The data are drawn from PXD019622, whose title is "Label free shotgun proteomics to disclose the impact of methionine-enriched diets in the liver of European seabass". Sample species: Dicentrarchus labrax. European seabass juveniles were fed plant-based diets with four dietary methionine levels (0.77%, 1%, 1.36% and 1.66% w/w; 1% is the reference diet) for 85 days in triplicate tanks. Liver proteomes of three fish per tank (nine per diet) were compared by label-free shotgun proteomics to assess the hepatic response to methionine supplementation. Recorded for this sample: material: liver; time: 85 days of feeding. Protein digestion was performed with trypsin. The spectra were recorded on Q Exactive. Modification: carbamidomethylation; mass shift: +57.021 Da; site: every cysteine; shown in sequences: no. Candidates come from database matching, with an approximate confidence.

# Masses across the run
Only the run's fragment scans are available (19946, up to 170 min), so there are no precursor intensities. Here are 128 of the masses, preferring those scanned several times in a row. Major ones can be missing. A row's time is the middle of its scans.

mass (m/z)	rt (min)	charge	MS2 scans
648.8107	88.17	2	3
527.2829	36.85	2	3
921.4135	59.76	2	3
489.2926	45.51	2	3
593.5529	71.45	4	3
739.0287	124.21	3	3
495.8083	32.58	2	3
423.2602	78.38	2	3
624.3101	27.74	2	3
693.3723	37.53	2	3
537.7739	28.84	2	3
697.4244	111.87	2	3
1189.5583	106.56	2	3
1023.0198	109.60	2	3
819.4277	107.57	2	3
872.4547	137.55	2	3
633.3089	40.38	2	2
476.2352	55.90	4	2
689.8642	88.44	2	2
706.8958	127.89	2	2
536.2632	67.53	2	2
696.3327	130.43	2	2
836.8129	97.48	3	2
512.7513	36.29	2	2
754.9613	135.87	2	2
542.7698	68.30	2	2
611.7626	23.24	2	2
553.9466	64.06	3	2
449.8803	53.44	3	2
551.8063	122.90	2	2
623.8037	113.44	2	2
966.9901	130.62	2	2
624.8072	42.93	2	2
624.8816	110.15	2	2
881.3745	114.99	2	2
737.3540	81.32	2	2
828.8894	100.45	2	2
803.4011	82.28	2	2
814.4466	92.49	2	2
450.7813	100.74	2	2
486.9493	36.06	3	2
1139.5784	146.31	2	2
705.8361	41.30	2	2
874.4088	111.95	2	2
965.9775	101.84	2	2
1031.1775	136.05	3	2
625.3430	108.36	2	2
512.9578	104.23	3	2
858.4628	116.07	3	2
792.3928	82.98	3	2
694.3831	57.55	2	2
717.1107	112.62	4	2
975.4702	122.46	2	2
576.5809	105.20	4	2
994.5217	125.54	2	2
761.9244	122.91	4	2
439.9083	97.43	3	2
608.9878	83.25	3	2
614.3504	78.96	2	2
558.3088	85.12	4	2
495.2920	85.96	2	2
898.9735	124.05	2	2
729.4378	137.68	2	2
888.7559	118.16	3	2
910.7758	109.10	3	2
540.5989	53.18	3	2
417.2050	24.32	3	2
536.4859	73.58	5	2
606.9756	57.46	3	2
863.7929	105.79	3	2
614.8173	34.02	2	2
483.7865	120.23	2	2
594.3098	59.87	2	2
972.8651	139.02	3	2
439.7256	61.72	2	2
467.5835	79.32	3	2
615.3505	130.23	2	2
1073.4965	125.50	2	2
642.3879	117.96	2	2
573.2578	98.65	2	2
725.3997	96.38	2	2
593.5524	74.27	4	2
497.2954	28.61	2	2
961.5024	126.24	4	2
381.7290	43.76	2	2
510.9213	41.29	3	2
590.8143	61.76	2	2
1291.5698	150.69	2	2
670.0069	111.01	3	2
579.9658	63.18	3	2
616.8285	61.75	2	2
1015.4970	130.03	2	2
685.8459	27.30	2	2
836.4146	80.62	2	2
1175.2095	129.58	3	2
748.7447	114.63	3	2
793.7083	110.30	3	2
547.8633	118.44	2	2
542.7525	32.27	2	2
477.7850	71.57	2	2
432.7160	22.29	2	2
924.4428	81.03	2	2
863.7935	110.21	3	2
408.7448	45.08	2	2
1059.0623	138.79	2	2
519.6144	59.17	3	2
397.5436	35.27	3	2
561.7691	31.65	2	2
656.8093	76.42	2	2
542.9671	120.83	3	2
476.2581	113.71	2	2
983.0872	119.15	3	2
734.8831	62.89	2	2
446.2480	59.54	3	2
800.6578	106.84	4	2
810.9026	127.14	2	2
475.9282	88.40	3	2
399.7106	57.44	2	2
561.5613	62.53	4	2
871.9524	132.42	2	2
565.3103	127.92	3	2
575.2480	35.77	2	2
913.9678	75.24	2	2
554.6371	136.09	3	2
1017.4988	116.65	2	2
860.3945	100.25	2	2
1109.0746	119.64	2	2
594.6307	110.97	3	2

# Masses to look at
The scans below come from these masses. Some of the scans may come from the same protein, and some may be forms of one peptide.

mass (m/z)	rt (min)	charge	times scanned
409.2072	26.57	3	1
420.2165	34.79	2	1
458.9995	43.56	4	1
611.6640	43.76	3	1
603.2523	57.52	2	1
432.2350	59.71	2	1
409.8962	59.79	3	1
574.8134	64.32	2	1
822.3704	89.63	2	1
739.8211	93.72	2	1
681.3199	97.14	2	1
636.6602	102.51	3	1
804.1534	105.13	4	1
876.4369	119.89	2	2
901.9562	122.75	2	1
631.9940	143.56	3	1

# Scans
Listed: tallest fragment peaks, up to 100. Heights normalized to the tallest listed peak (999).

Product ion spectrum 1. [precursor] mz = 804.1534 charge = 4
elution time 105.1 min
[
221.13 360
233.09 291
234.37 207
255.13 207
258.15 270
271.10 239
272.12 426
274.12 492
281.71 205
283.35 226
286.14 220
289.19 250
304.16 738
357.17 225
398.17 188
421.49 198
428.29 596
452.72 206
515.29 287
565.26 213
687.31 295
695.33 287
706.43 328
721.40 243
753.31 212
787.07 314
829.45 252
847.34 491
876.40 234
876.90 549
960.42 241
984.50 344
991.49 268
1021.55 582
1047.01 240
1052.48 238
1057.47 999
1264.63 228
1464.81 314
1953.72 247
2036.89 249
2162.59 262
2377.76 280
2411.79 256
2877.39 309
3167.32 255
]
Candidate sequences:
#1 VGDIMLIKDHINLPGFAGQHPLCGPNDER (90%)
Source protein: Purine nucleoside phosphorylase (pnp4b, A0A8P4GNP7)
Matched peaks:
mz,ion
272.12,b(3)
286.14,GDI internal
304.16,y(2)
687.31,y(6)
847.34,y(7)
876.40,y(16)++
960.42,y(8)
1057.47,y(9)

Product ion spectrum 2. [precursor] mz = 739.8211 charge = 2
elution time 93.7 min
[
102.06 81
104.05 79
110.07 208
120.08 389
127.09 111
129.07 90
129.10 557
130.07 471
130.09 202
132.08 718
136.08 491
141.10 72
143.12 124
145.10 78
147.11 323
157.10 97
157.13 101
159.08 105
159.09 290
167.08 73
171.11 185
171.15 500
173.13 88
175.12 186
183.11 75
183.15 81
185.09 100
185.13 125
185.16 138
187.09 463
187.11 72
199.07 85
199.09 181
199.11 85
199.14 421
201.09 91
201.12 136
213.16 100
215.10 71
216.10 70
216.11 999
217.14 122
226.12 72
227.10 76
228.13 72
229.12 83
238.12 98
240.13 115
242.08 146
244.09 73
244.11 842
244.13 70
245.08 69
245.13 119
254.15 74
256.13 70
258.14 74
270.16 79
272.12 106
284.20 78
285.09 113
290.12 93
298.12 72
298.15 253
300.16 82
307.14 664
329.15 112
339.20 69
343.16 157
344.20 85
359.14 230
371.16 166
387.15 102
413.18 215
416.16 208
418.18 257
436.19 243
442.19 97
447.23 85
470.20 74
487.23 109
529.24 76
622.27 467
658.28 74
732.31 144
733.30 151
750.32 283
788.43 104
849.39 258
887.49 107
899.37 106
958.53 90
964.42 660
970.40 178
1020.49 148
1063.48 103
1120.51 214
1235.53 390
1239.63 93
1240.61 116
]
Candidate sequences: none found

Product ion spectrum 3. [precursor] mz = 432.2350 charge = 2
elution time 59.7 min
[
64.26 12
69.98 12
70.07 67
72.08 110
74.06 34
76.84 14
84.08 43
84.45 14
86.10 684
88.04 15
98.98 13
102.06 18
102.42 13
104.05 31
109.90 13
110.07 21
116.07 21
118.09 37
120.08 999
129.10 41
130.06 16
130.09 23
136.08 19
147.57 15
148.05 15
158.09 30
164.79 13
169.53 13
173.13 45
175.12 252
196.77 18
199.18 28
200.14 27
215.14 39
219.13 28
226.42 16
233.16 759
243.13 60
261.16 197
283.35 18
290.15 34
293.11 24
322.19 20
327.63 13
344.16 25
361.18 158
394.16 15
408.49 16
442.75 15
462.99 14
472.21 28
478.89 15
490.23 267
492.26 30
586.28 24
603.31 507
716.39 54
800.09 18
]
Candidate sequences:
#1 FLLEADR (99%)
Source protein: Si:ch211-93g23.2 (A0A8C4IUB3)
Matched peaks:
mz,ion
86.10,immonium L/I
88.04,immonium D
102.06,immonium E
120.08,immonium F
158.09,y(1)-NH3
175.12,y(1)
215.14,LE-CO internal
233.16,a(2)
243.13,LE internal
261.16,b(2)
290.15,y(2)
344.16,y(3)-NH3
361.18,y(3)
472.21,y(4)-H2O
490.23,y(4)
586.28,y(5)-NH3
603.31,y(5)
716.39,y(6)

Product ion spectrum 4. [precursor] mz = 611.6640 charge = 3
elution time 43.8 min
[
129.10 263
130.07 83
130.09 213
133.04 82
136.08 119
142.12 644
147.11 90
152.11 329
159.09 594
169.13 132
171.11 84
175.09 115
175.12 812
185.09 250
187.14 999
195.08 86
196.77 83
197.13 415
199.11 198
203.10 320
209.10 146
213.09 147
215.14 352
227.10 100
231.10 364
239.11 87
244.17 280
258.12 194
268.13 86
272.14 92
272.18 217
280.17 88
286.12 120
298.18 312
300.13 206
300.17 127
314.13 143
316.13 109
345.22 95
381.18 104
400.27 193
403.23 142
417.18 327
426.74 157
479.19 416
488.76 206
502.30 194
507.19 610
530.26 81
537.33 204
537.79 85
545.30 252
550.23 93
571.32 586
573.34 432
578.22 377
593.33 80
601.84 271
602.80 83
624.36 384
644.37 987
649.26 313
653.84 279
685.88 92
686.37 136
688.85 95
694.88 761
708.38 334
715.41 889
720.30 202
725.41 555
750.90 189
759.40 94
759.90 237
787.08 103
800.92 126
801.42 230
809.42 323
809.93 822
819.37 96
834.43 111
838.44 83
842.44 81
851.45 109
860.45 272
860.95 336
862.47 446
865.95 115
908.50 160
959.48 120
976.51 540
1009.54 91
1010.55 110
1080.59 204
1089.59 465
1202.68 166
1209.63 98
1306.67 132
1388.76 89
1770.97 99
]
Candidate sequences:
#1 LTTEWLLNHTSHRPK (99%)
Source protein: Purine nucleoside phosphorylase (pnp4b, A0A8P4GNP7)
Matched peaks:
mz,ion
129.10,y(1)-H2O
130.09,y(1)-NH3
147.11,y(1)
159.09,immonium W
185.09,TT-H2O internal
187.14,a(2)
197.13,b(2)-H2O
203.10,TT internal
213.09,TE-H2O internal
215.14,b(2)
231.10,TE internal
239.11,HT internal
244.17,y(2)
272.18,WL-CO internal
298.18,b(3)-H2O
300.17,WL internal
316.13,EW internal
400.27,y(3)
417.18,TEW internal
488.76,y(8)++
530.26,TEWL internal
537.33,y(4)
545.30,y(9)++
593.33,y(10)-NH3++
601.84,y(10)++
624.36,y(5)
685.88,y(11)-H2O++
686.37,y(11)-NH3++
694.88,y(11)++
708.38,y(6)-NH3
725.41,y(6)
750.90,y(12)-NH3++
759.40,y(12)++
800.92,y(13)-H2O++
801.42,y(13)-NH3++
809.93,y(13)++
851.45,y(14)-H2O++
860.45,y(14)++
860.95,y(14)++ M+1
862.47,y(7)
959.48,y(8)-NH3
976.51,y(8)
1089.59,y(9)
1202.68,y(10)
1209.63,b(10)
1388.76,y(11)

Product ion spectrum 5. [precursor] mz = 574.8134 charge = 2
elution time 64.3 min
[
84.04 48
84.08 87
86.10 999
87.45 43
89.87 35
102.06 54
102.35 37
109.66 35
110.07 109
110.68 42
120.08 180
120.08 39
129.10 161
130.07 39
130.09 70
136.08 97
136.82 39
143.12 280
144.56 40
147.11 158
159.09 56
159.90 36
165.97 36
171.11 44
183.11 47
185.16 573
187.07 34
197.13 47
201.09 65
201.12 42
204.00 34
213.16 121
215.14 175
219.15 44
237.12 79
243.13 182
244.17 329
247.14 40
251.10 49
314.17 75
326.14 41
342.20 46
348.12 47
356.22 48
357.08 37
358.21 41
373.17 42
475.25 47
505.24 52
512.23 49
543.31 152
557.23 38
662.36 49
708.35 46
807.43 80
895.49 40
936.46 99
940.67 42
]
Candidate sequences:
#1 VIEVDYSVPK (99%)
Source protein: Insulin-like growth factor 2 mRNA binding protein 2a (igf2bp2a, A0A8C4HY24)
Matched peaks:
mz,ion
84.04,immonium E-H2O
84.08,immonium K-NH3
86.10,immonium L/I
102.06,immonium E
129.10,y(1)-H2O
130.09,y(1)-NH3
136.08,immonium Y
147.11,y(1)
185.16,a(2)
197.13,VP internal
213.16,b(2)
215.14,IE-CO internal
243.13,IE internal
244.17,y(2)
251.10,YS internal
342.20,b(3)
708.35,y(6)
807.43,y(7)
936.46,y(8)

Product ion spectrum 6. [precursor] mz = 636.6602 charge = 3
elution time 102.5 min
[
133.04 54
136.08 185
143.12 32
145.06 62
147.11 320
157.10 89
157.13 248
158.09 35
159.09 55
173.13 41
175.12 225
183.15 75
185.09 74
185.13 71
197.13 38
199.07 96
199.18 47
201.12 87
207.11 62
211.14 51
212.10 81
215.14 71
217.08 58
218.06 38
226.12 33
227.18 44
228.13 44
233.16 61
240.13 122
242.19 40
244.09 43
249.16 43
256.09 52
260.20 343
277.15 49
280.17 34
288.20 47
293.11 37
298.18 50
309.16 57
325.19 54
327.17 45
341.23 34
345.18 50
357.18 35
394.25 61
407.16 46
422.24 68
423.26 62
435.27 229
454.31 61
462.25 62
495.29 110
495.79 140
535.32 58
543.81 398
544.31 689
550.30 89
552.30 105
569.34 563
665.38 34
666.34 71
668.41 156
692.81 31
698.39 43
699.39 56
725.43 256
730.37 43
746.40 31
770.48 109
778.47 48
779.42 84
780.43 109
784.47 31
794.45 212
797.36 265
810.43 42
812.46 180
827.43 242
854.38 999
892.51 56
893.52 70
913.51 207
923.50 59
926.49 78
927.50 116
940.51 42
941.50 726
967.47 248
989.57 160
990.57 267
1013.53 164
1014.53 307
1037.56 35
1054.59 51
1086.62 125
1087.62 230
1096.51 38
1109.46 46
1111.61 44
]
Candidate sequences:
#1 RLALDVGSELGCSDFIR (99%)
Source protein: Purine nucleoside phosphorylase (pnp4b, A0A8P4GNP7)
Matched peaks:
mz,ion
133.04,immonium C(cam)
158.09,y(1)-NH3
175.12,y(1)
288.20,y(2)
341.23,b(3)
435.27,y(3)
454.31,b(4)
462.25,b(9)-H2O++
550.30,y(4)
569.34,b(5)
668.41,b(6)
725.43,b(7)
784.47,a(8)
794.45,b(8)-H2O
797.36,y(6)
812.46,b(8)
854.38,y(7)
913.51,a(9)
923.50,b(9)-H2O
941.50,b(9)
967.47,y(8)
1037.56,b(10)-NH3
1054.59,b(10)
1096.51,y(9)
1111.61,b(11)
Another precursor seems to contribute: ALPPNLLYEIK (2+), giving y(1) 147.11, b(2) 185.13, y(2) 260.20, y(4) 552.30, y(5) 665.38, y(6) 778.47, y(7) 892.51, y(8) 989.57, y(9) 1086.62

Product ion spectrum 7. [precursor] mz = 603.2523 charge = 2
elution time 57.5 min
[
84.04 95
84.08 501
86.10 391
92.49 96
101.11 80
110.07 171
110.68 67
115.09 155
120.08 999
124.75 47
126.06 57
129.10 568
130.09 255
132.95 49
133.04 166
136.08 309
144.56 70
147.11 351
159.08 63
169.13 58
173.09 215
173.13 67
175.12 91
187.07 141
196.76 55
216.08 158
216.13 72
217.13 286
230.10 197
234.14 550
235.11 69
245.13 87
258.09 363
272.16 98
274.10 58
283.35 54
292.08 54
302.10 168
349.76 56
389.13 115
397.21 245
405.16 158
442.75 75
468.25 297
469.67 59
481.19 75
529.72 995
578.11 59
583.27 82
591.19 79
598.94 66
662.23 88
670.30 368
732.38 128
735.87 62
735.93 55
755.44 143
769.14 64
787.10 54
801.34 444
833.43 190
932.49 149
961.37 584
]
Candidate sequences:
#1 FPCMSDAYSK (99%)
Source protein: Purine nucleoside phosphorylase (pnp4b, A0A8P4GNP7)
Matched peaks:
mz,ion
84.08,immonium K-NH3
101.11,immonium K
120.08,immonium F
129.10,y(1)-H2O
130.09,y(1)-NH3
133.04,immonium C(cam)
136.08,immonium Y
147.11,y(1)
159.08,DA-CO internal
187.07,DA internal
216.13,y(2)-H2O
217.13,a(2)
230.10,PC-CO internal
234.14,y(2)
235.11,AY internal
245.13,b(2)
258.09,PC internal
274.10,SDA internal
292.08,CM internal
389.13,PCM internal
397.21,y(3)
405.16,b(3)
468.25,y(4)
481.19,y(8)++
529.72,y(9)++
583.27,y(5)
591.19,PCMSD internal
662.23,PCMSDA internal
670.30,y(6)
801.34,y(7)
961.37,y(8)

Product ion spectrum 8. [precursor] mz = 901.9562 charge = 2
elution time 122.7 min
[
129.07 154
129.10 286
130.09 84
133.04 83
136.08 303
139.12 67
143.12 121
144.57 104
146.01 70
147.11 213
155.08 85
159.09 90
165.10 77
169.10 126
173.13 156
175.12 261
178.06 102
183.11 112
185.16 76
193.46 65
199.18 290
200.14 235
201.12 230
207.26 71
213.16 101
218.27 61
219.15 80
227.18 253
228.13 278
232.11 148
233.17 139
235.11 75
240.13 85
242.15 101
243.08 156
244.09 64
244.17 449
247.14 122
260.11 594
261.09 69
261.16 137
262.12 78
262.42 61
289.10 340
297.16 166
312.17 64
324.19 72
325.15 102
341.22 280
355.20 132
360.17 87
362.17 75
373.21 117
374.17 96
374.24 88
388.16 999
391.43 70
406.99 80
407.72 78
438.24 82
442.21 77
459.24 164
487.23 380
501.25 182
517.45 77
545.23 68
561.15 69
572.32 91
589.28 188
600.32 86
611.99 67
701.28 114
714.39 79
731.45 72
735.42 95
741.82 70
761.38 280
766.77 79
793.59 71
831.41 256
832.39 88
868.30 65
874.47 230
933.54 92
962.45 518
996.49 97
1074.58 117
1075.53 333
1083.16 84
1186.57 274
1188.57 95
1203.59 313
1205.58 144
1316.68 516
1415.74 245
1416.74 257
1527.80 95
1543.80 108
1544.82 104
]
Candidate sequences:
#1 VCQVLQLMELTDEPK (99%)
Source protein: Succinyl-CoA:glutarate-CoA transferase (A0A8P4KE30)
Matched peaks:
mz,ion
129.10,y(1)-H2O
130.09,y(1)-NH3
133.04,immonium C(cam)
147.11,y(1)
232.11,a(2)
244.17,y(2)
260.11,b(2)
341.22,QVL internal
355.20,y(3)-H2O
360.17,a(3)
373.21,y(3)
374.17,LME internal
388.16,b(3)
459.24,a(4)
487.23,b(4)
501.25,CQVL internal
572.32,a(5)
589.28,y(5)
600.32,b(5)
831.41,y(7)
962.45,y(8)
1075.53,y(9)
1186.57,y(10)-NH3
1203.59,y(10)
1316.68,y(11)
1415.74,y(12)
1416.74,y(12) M+1
1543.80,y(13)

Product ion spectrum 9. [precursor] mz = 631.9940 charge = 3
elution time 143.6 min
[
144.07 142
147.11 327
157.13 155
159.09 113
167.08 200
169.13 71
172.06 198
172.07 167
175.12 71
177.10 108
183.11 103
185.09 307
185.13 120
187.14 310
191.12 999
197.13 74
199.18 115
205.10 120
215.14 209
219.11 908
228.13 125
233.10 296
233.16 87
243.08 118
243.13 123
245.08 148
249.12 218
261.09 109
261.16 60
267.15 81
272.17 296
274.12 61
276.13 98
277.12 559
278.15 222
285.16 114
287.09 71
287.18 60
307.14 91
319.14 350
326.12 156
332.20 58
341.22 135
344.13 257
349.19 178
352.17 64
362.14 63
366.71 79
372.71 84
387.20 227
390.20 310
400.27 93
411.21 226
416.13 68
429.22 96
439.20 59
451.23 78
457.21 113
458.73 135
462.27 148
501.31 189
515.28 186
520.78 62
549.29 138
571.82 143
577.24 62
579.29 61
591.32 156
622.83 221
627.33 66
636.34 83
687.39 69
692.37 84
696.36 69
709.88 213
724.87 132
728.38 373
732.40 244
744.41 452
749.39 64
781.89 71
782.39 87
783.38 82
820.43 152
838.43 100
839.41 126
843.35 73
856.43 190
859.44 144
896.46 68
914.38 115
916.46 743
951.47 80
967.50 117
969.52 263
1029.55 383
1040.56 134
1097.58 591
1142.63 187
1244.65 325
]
Candidate sequences:
#1 FALNGFFGALQHELAMK (99%)
Source protein: Hydroxysteroid (11-beta) dehydrogenase 1-like a (hsd11b1la, A0A8P4G5W3)
Matched peaks:
mz,ion
147.11,y(1)
191.12,a(2)
219.11,b(2)
276.13,FGA internal
278.15,y(2)
285.16,LNG internal
319.14,NGF internal
332.20,b(3)
349.19,y(3)
352.17,GFF internal
429.22,b(4)-NH3
451.23,HELA internal
462.27,y(4)
520.78,y(9)++
549.29,y(10)++
591.32,y(5)
622.83,y(11)++
696.36,y(12)++
724.87,y(13)++
728.38,y(6)
781.89,y(14)++
782.39,y(14)++ M+1
838.43,y(15)++
839.41,y(7)-NH3
856.43,y(7)
969.52,y(8)
1040.56,y(9)
1097.58,y(10)
1244.65,y(11)

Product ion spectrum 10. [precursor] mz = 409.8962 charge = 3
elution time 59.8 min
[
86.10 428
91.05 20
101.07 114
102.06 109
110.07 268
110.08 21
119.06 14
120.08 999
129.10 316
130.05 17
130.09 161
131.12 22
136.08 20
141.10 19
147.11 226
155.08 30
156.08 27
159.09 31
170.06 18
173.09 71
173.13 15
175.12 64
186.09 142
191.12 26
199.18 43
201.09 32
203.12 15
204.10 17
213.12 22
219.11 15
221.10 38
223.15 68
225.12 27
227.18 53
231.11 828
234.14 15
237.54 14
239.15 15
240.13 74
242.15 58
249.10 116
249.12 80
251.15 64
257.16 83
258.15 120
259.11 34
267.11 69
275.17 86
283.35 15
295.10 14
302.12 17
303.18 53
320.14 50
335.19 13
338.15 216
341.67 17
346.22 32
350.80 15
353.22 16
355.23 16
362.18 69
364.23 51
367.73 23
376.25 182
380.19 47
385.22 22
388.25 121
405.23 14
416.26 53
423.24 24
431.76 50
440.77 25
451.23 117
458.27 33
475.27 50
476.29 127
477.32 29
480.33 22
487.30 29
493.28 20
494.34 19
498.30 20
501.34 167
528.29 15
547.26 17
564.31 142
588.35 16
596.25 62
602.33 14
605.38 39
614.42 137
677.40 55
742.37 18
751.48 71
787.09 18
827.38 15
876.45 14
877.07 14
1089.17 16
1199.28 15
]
Candidate sequences:
#1 EFAEHILLQK (99%)
Source protein: N-acylneuraminate cytidylyltransferase (A0A8C4HC24)
Matched peaks:
mz,ion
86.10,immonium L/I
101.07,immonium Q
102.06,a(1)
110.07,immonium H
120.08,immonium F
129.10,y(1)-H2O
130.09,y(1)-NH3
147.11,y(1)
173.09,AE-CO internal
191.12,FA-CO internal
199.18,IL-CO internal
201.09,AE internal
219.11,FA internal
223.15,HI-CO internal
227.18,IL internal
242.15,LQ internal
249.10,EH-H2O internal
249.12,a(2)
251.15,HI internal
257.16,y(2)-H2O
258.15,y(2)-NH3
259.11,b(2)-H2O
267.11,EH internal
275.17,y(2)
320.14,AEH-H2O internal
338.15,AEH internal
355.23,LLQ internal
362.18,EHI-H2O internal
364.23,HIL internal
367.73,y(6)-NH3++
376.25,y(6)++
380.19,EHI internal
388.25,y(3)
431.76,y(7)-H2O++
440.77,y(7)++
451.23,AEHI internal
476.29,y(8)++
477.32,HILL internal
493.28,EHIL internal
501.34,y(4)
596.25,b(5)-H2O
614.42,y(5)
751.48,y(6)

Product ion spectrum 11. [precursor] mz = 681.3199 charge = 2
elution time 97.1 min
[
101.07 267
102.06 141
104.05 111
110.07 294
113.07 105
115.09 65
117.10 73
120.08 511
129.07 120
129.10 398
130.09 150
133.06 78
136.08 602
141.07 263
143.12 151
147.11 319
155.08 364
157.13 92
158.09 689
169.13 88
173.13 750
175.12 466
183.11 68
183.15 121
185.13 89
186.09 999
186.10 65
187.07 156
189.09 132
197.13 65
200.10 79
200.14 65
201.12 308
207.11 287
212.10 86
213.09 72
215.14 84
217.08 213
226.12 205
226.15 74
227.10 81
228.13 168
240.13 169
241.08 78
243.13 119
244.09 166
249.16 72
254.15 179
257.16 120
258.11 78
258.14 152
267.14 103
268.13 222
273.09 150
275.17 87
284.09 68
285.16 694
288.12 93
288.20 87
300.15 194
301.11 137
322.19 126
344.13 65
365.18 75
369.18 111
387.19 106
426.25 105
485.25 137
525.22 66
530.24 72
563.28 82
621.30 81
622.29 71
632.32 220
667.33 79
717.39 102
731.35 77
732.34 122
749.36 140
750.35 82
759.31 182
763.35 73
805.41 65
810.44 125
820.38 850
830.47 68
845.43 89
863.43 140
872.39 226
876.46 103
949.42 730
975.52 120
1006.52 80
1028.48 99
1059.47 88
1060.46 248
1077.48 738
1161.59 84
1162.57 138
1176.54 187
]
Candidate sequences:
#1 NAVQEGMFYFR (99%)
Source protein: Glutamate--cysteine ligase (gclc, A0A8C4IC38)
Matched peaks:
mz,ion
101.07,immonium Q
102.06,immonium E
104.05,immonium M
120.08,immonium F
136.08,immonium Y
158.09,a(2)
175.12,y(1)
186.09,b(2)
187.07,EG internal
200.14,VQ-CO internal
228.13,VQ internal
257.16,a(3)
258.11,QE internal
267.14,b(3)-H2O
268.13,b(3)-NH3
285.16,b(3)
322.19,y(2)
485.25,y(3)
530.24,y(8)-H2O++
632.32,y(4)
763.35,y(5)
820.38,y(6)
949.42,y(7)
1059.47,y(8)-H2O
1060.46,y(8)-NH3
1077.48,y(8)
1176.54,y(9)

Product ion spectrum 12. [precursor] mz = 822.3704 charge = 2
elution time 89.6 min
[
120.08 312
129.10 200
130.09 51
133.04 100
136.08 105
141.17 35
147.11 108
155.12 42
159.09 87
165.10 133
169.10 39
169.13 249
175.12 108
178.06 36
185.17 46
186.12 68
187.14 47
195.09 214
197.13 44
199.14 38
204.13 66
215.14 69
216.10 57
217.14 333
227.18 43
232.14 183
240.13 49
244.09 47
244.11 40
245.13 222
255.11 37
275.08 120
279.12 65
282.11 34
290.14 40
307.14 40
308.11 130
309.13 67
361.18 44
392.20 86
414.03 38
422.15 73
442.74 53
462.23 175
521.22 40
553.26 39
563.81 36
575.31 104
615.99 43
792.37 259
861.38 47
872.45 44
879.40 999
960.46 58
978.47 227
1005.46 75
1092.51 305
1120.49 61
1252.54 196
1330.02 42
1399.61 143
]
Candidate sequences:
#1 LMFCNVSGCLTEGR (99%)
Source protein: N-acylneuraminate cytidylyltransferase (A0A8C4HC24)
Matched peaks:
mz,ion
120.08,immonium F
133.04,immonium C(cam)
175.12,y(1)
187.14,LT-CO internal
197.13,LT-H2O internal
215.14,LT internal
217.14,a(2)
232.14,y(2)
245.13,b(2)
275.08,CN internal
279.12,MF internal
308.11,FC internal
361.18,y(3)
392.20,b(3)
422.15,FCN internal
462.23,y(4)
521.22,FCNV internal
575.31,y(5)
792.37,y(7)
861.38,y(8)-H2O
879.40,y(8)
960.46,y(9)-H2O
978.47,y(9)
1092.51,y(10)
1252.54,y(11)
1399.61,y(12)

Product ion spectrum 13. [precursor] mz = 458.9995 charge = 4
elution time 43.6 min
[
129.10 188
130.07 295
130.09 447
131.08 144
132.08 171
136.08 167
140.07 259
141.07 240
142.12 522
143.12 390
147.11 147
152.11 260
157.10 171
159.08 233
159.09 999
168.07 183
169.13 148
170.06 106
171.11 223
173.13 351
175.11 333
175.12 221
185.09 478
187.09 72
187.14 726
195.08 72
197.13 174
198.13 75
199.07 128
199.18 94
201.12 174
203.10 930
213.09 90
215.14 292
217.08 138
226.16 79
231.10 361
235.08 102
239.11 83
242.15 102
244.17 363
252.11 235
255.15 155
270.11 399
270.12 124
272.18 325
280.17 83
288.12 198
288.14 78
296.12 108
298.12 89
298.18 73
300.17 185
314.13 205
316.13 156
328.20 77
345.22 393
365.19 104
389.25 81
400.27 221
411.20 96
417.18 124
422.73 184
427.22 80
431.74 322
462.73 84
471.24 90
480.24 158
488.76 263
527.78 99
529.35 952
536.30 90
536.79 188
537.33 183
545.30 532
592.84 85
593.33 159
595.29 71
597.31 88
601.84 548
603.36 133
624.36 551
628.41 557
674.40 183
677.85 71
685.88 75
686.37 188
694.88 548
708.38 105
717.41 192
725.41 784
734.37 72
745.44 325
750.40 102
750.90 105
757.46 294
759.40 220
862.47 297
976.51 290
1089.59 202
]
The same neutral mass as scan 4, at another charge and at about the same time. Recurring here: scan 4's y(7), y(8), y(8)++, y(9), y(9)++, y(10)++, y(11)++ and y(12)++.
Candidate sequences:
#1 LTTEWLLNHTSHRPK (99%)
Source protein: Purine nucleoside phosphorylase (pnp4b, A0A8P4GNP7)
Matched peaks:
mz,ion
129.10,y(1)-H2O
130.09,y(1)-NH3
147.11,y(1)
159.09,immonium W
175.11,TT-CO internal
185.09,TT-H2O internal
187.14,a(2)
197.13,b(2)-H2O
203.10,TT internal
213.09,TE-H2O internal
215.14,b(2)
226.16,y(2)-H2O
231.10,TE internal
239.11,HT internal
244.17,y(2)
252.11,NH internal
272.18,WL-CO internal
288.14,EW-CO internal
298.12,EW-H2O internal
298.18,b(3)-H2O
300.17,WL internal
316.13,EW internal
365.19,LNH internal
400.27,y(3)
417.18,TEW internal
422.73,y(7)-H2O++
427.22,b(4)-H2O
431.74,y(7)++
480.24,y(8)-NH3++
488.76,y(8)++
536.30,y(9)-H2O++
536.79,y(9)-NH3++
537.33,y(4)
545.30,y(9)++
592.84,y(10)-H2O++
593.33,y(10)-NH3++
601.84,y(10)++
624.36,y(5)
685.88,y(11)-H2O++
686.37,y(11)-NH3++
694.88,y(11)++
708.38,y(6)-NH3
725.41,y(6)
750.40,y(12)-H2O++
750.90,y(12)-H2O++ M+1
759.40,y(12)++
862.47,y(7)
976.51,y(8)
1089.59,y(9)
Another precursor seems to contribute: ASEVAIGIR (2+), giving b(2) 159.08, y(1) 175.12, b(3) 288.12, y(3) 345.22, y(5) 529.35, y(6) 628.41, y(7) 757.46

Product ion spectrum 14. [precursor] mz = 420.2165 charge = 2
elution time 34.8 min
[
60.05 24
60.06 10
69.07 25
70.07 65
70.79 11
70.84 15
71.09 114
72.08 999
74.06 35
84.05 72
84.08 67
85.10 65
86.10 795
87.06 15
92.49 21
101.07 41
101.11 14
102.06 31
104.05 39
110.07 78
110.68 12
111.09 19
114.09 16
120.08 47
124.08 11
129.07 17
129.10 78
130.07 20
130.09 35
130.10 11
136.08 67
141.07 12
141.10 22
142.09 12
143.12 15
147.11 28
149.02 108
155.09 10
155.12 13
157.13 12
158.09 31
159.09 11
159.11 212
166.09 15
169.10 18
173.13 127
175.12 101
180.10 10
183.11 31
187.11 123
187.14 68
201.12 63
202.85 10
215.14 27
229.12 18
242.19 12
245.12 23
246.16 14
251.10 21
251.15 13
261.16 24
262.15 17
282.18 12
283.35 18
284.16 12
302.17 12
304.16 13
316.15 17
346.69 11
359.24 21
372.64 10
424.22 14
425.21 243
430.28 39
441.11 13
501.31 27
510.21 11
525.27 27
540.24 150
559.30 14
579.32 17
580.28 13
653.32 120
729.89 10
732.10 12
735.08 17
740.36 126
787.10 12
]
Candidate sequences:
#1 VSLDYSR (99%)
Source protein: Purine nucleoside phosphorylase (pnp4b, A0A8P4GNP7)
Matched peaks:
mz,ion
60.05,immonium S
72.08,immonium V
86.10,immonium L/I
136.08,immonium Y
158.09,y(1)-NH3
159.11,a(2)
169.10,b(2)-H2O
173.13,SL-CO internal
175.12,y(1)
183.11,SL-H2O internal
187.11,b(2)
201.12,SL internal
229.12,LD internal
245.12,y(2)-NH3
251.10,YS internal
262.15,y(2)
282.18,b(3)-H2O
316.15,SLD internal
425.21,y(3)
540.24,y(4)
653.32,y(5)
740.36,y(6)

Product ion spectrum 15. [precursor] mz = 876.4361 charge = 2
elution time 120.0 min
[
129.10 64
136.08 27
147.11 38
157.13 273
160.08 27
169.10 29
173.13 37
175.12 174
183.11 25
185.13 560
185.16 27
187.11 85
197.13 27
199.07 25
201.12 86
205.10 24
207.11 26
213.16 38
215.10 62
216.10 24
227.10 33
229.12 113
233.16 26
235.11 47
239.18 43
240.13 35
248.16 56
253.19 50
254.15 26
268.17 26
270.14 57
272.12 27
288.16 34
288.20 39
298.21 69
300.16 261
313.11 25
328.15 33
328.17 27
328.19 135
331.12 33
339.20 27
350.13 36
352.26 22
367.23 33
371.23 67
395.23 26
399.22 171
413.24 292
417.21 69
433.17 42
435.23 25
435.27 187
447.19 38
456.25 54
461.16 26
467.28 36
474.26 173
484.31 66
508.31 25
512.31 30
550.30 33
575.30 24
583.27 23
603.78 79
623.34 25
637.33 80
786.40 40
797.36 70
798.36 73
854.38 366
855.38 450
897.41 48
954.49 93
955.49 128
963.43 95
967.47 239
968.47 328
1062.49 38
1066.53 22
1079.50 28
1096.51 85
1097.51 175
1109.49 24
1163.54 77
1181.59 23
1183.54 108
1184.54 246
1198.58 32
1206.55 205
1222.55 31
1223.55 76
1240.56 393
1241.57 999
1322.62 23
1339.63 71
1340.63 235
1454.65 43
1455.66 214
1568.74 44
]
Relative to scan 6, this peptide measures about 156.10 Da lighter. The peaks in common include scan 6's y(1), y(2), y(3), y(4), y(6), y(7), y(8) and y(9). Moved by the same mass: scan 6's b(3) to 185.13 (b(2) here), b(4) to 298.21 (b(3) here), b(5) to 413.24 (b(4) here), b(6) to 512.31 (b(5) here).
Candidate sequences:
#1 LALDVGSELGCSDFIR (99%)
Source protein: Purine nucleoside phosphorylase (pnp4b, A0A8P4GNP7)
Matched peaks:
mz,ion
157.13,a(2)
175.12,y(1)
185.13,b(2)
272.12,DVG internal
288.20,y(2)
298.21,b(3)
300.16,ALD internal
328.19,LDV internal
350.13,SDF internal
395.23,b(4)-H2O
399.22,ALDV internal
413.24,b(4)
435.27,y(3)
484.31,a(5)
512.31,b(5)
550.30,y(4)
583.27,y(10)-H2O++
637.33,y(5)
797.36,y(6)
854.38,y(7)
967.47,y(8)
1096.51,y(9)
1183.54,y(10)
1222.55,y(11)-H2O
1240.56,y(11)
1339.63,y(12)
1454.65,y(13)
Another precursor seems to contribute: SISFIPPDGEYELMR (2+), giving b(2) 201.12, b(3) 288.16, y(7) 897.41, y(9) 1109.49, y(10) 1206.55

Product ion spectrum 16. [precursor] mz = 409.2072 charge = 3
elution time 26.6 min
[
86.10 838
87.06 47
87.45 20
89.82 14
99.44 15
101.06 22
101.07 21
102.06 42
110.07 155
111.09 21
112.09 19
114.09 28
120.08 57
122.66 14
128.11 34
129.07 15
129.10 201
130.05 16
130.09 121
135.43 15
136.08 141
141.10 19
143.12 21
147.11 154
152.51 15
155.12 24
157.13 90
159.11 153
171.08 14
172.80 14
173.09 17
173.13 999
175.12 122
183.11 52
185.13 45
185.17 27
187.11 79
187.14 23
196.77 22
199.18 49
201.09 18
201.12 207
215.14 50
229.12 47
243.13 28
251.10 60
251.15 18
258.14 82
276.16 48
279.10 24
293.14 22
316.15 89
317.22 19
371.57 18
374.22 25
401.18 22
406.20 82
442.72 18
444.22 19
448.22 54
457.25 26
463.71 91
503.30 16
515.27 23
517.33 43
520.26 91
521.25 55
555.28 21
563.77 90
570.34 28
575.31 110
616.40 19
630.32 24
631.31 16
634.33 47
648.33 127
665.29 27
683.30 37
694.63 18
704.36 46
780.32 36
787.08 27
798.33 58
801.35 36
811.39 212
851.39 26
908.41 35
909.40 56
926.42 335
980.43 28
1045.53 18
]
Compared with scan 14, this peptide measures about 386.18 Da heavier. Shared peaks include scan 14's b(2). Shifted by that mass: that scan's y(2) to 648.33 (y(5) here), y(3) to 811.39 (y(6) here), y(4) to 926.42 (y(7) here).
Candidate sequences:
#1 VSLDYSREEK (99%)
Source protein: Purine nucleoside phosphorylase (pnp4b, A0A8P4GNP7)
Matched peaks:
mz,ion
86.10,immonium L/I
102.06,immonium E
112.09,immonium R-NH3
129.10,y(1)-H2O
130.09,y(1)-NH3
136.08,immonium Y
147.11,y(1)
159.11,a(2)
173.13,SL-CO internal
183.11,SL-H2O internal
187.11,b(2)
201.12,SL internal
229.12,LD internal
251.10,YS internal
258.14,y(2)-H2O
276.16,y(2)
279.10,DY internal
316.15,SLD internal
406.20,y(6)++
463.71,y(7)++
520.26,y(8)++
563.77,y(9)++
630.32,y(5)-H2O
631.31,y(5)-NH3
648.33,y(5)
811.39,y(6)
908.41,y(7)-H2O
909.40,y(7)-NH3
926.42,y(7)

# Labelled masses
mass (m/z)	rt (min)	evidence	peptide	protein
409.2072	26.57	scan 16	VSLDYSREEK	pnp4b
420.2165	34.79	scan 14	VSLDYSR	pnp4b
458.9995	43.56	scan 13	LTTEWLLNHTSHRPK	pnp4b
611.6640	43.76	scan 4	LTTEWLLNHTSHRPK	pnp4b
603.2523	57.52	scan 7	FPCMSDAYSK	pnp4b
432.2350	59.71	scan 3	FLLEADR	Si:ch211-93g23.2 (A0A8C4IUB3)
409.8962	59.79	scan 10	EFAEHILLQK	N-acylneuraminate cytidylyltransferase (A0A8C4HC24)
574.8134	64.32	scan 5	VIEVDYSVPK	igf2bp2a
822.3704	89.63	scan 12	LMFCNVSGCLTEGR	N-acylneuraminate cytidylyltransferase (A0A8C4HC24)
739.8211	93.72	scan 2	unlabelled	-
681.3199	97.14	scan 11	NAVQEGMFYFR	gclc
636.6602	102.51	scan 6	RLALDVGSELGCSDFIR	pnp4b
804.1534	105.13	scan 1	VGDIMLIKDHINLPGFAGQHPLCGPNDER	pnp4b
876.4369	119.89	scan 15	LALDVGSELGCSDFIR	pnp4b
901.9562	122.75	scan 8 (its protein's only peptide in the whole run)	VCQVLQLMELTDEPK	Succinyl-CoA:glutarate-CoA transferase (A0A8P4KE30) (rests on one peptide)
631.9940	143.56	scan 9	FALNGFFGALQHELAMK	hsd11b1la

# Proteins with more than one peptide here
- Scans 1, 4, 6, 7, 13, 14, 15 and 16: 7 peptides of Purine nucleoside phosphorylase (pnp4b, A0A8P4GNP7). These scans cover residues 17-31, 131-159, 164-173, 177-193 and 250-259 of its 295 residues.
- Scans 10 and 12: 2 peptides of N-acylneuraminate cytidylyltransferase (A0A8C4HC24). These scans cover residues 266-279 and 409-418 of its 435 residues.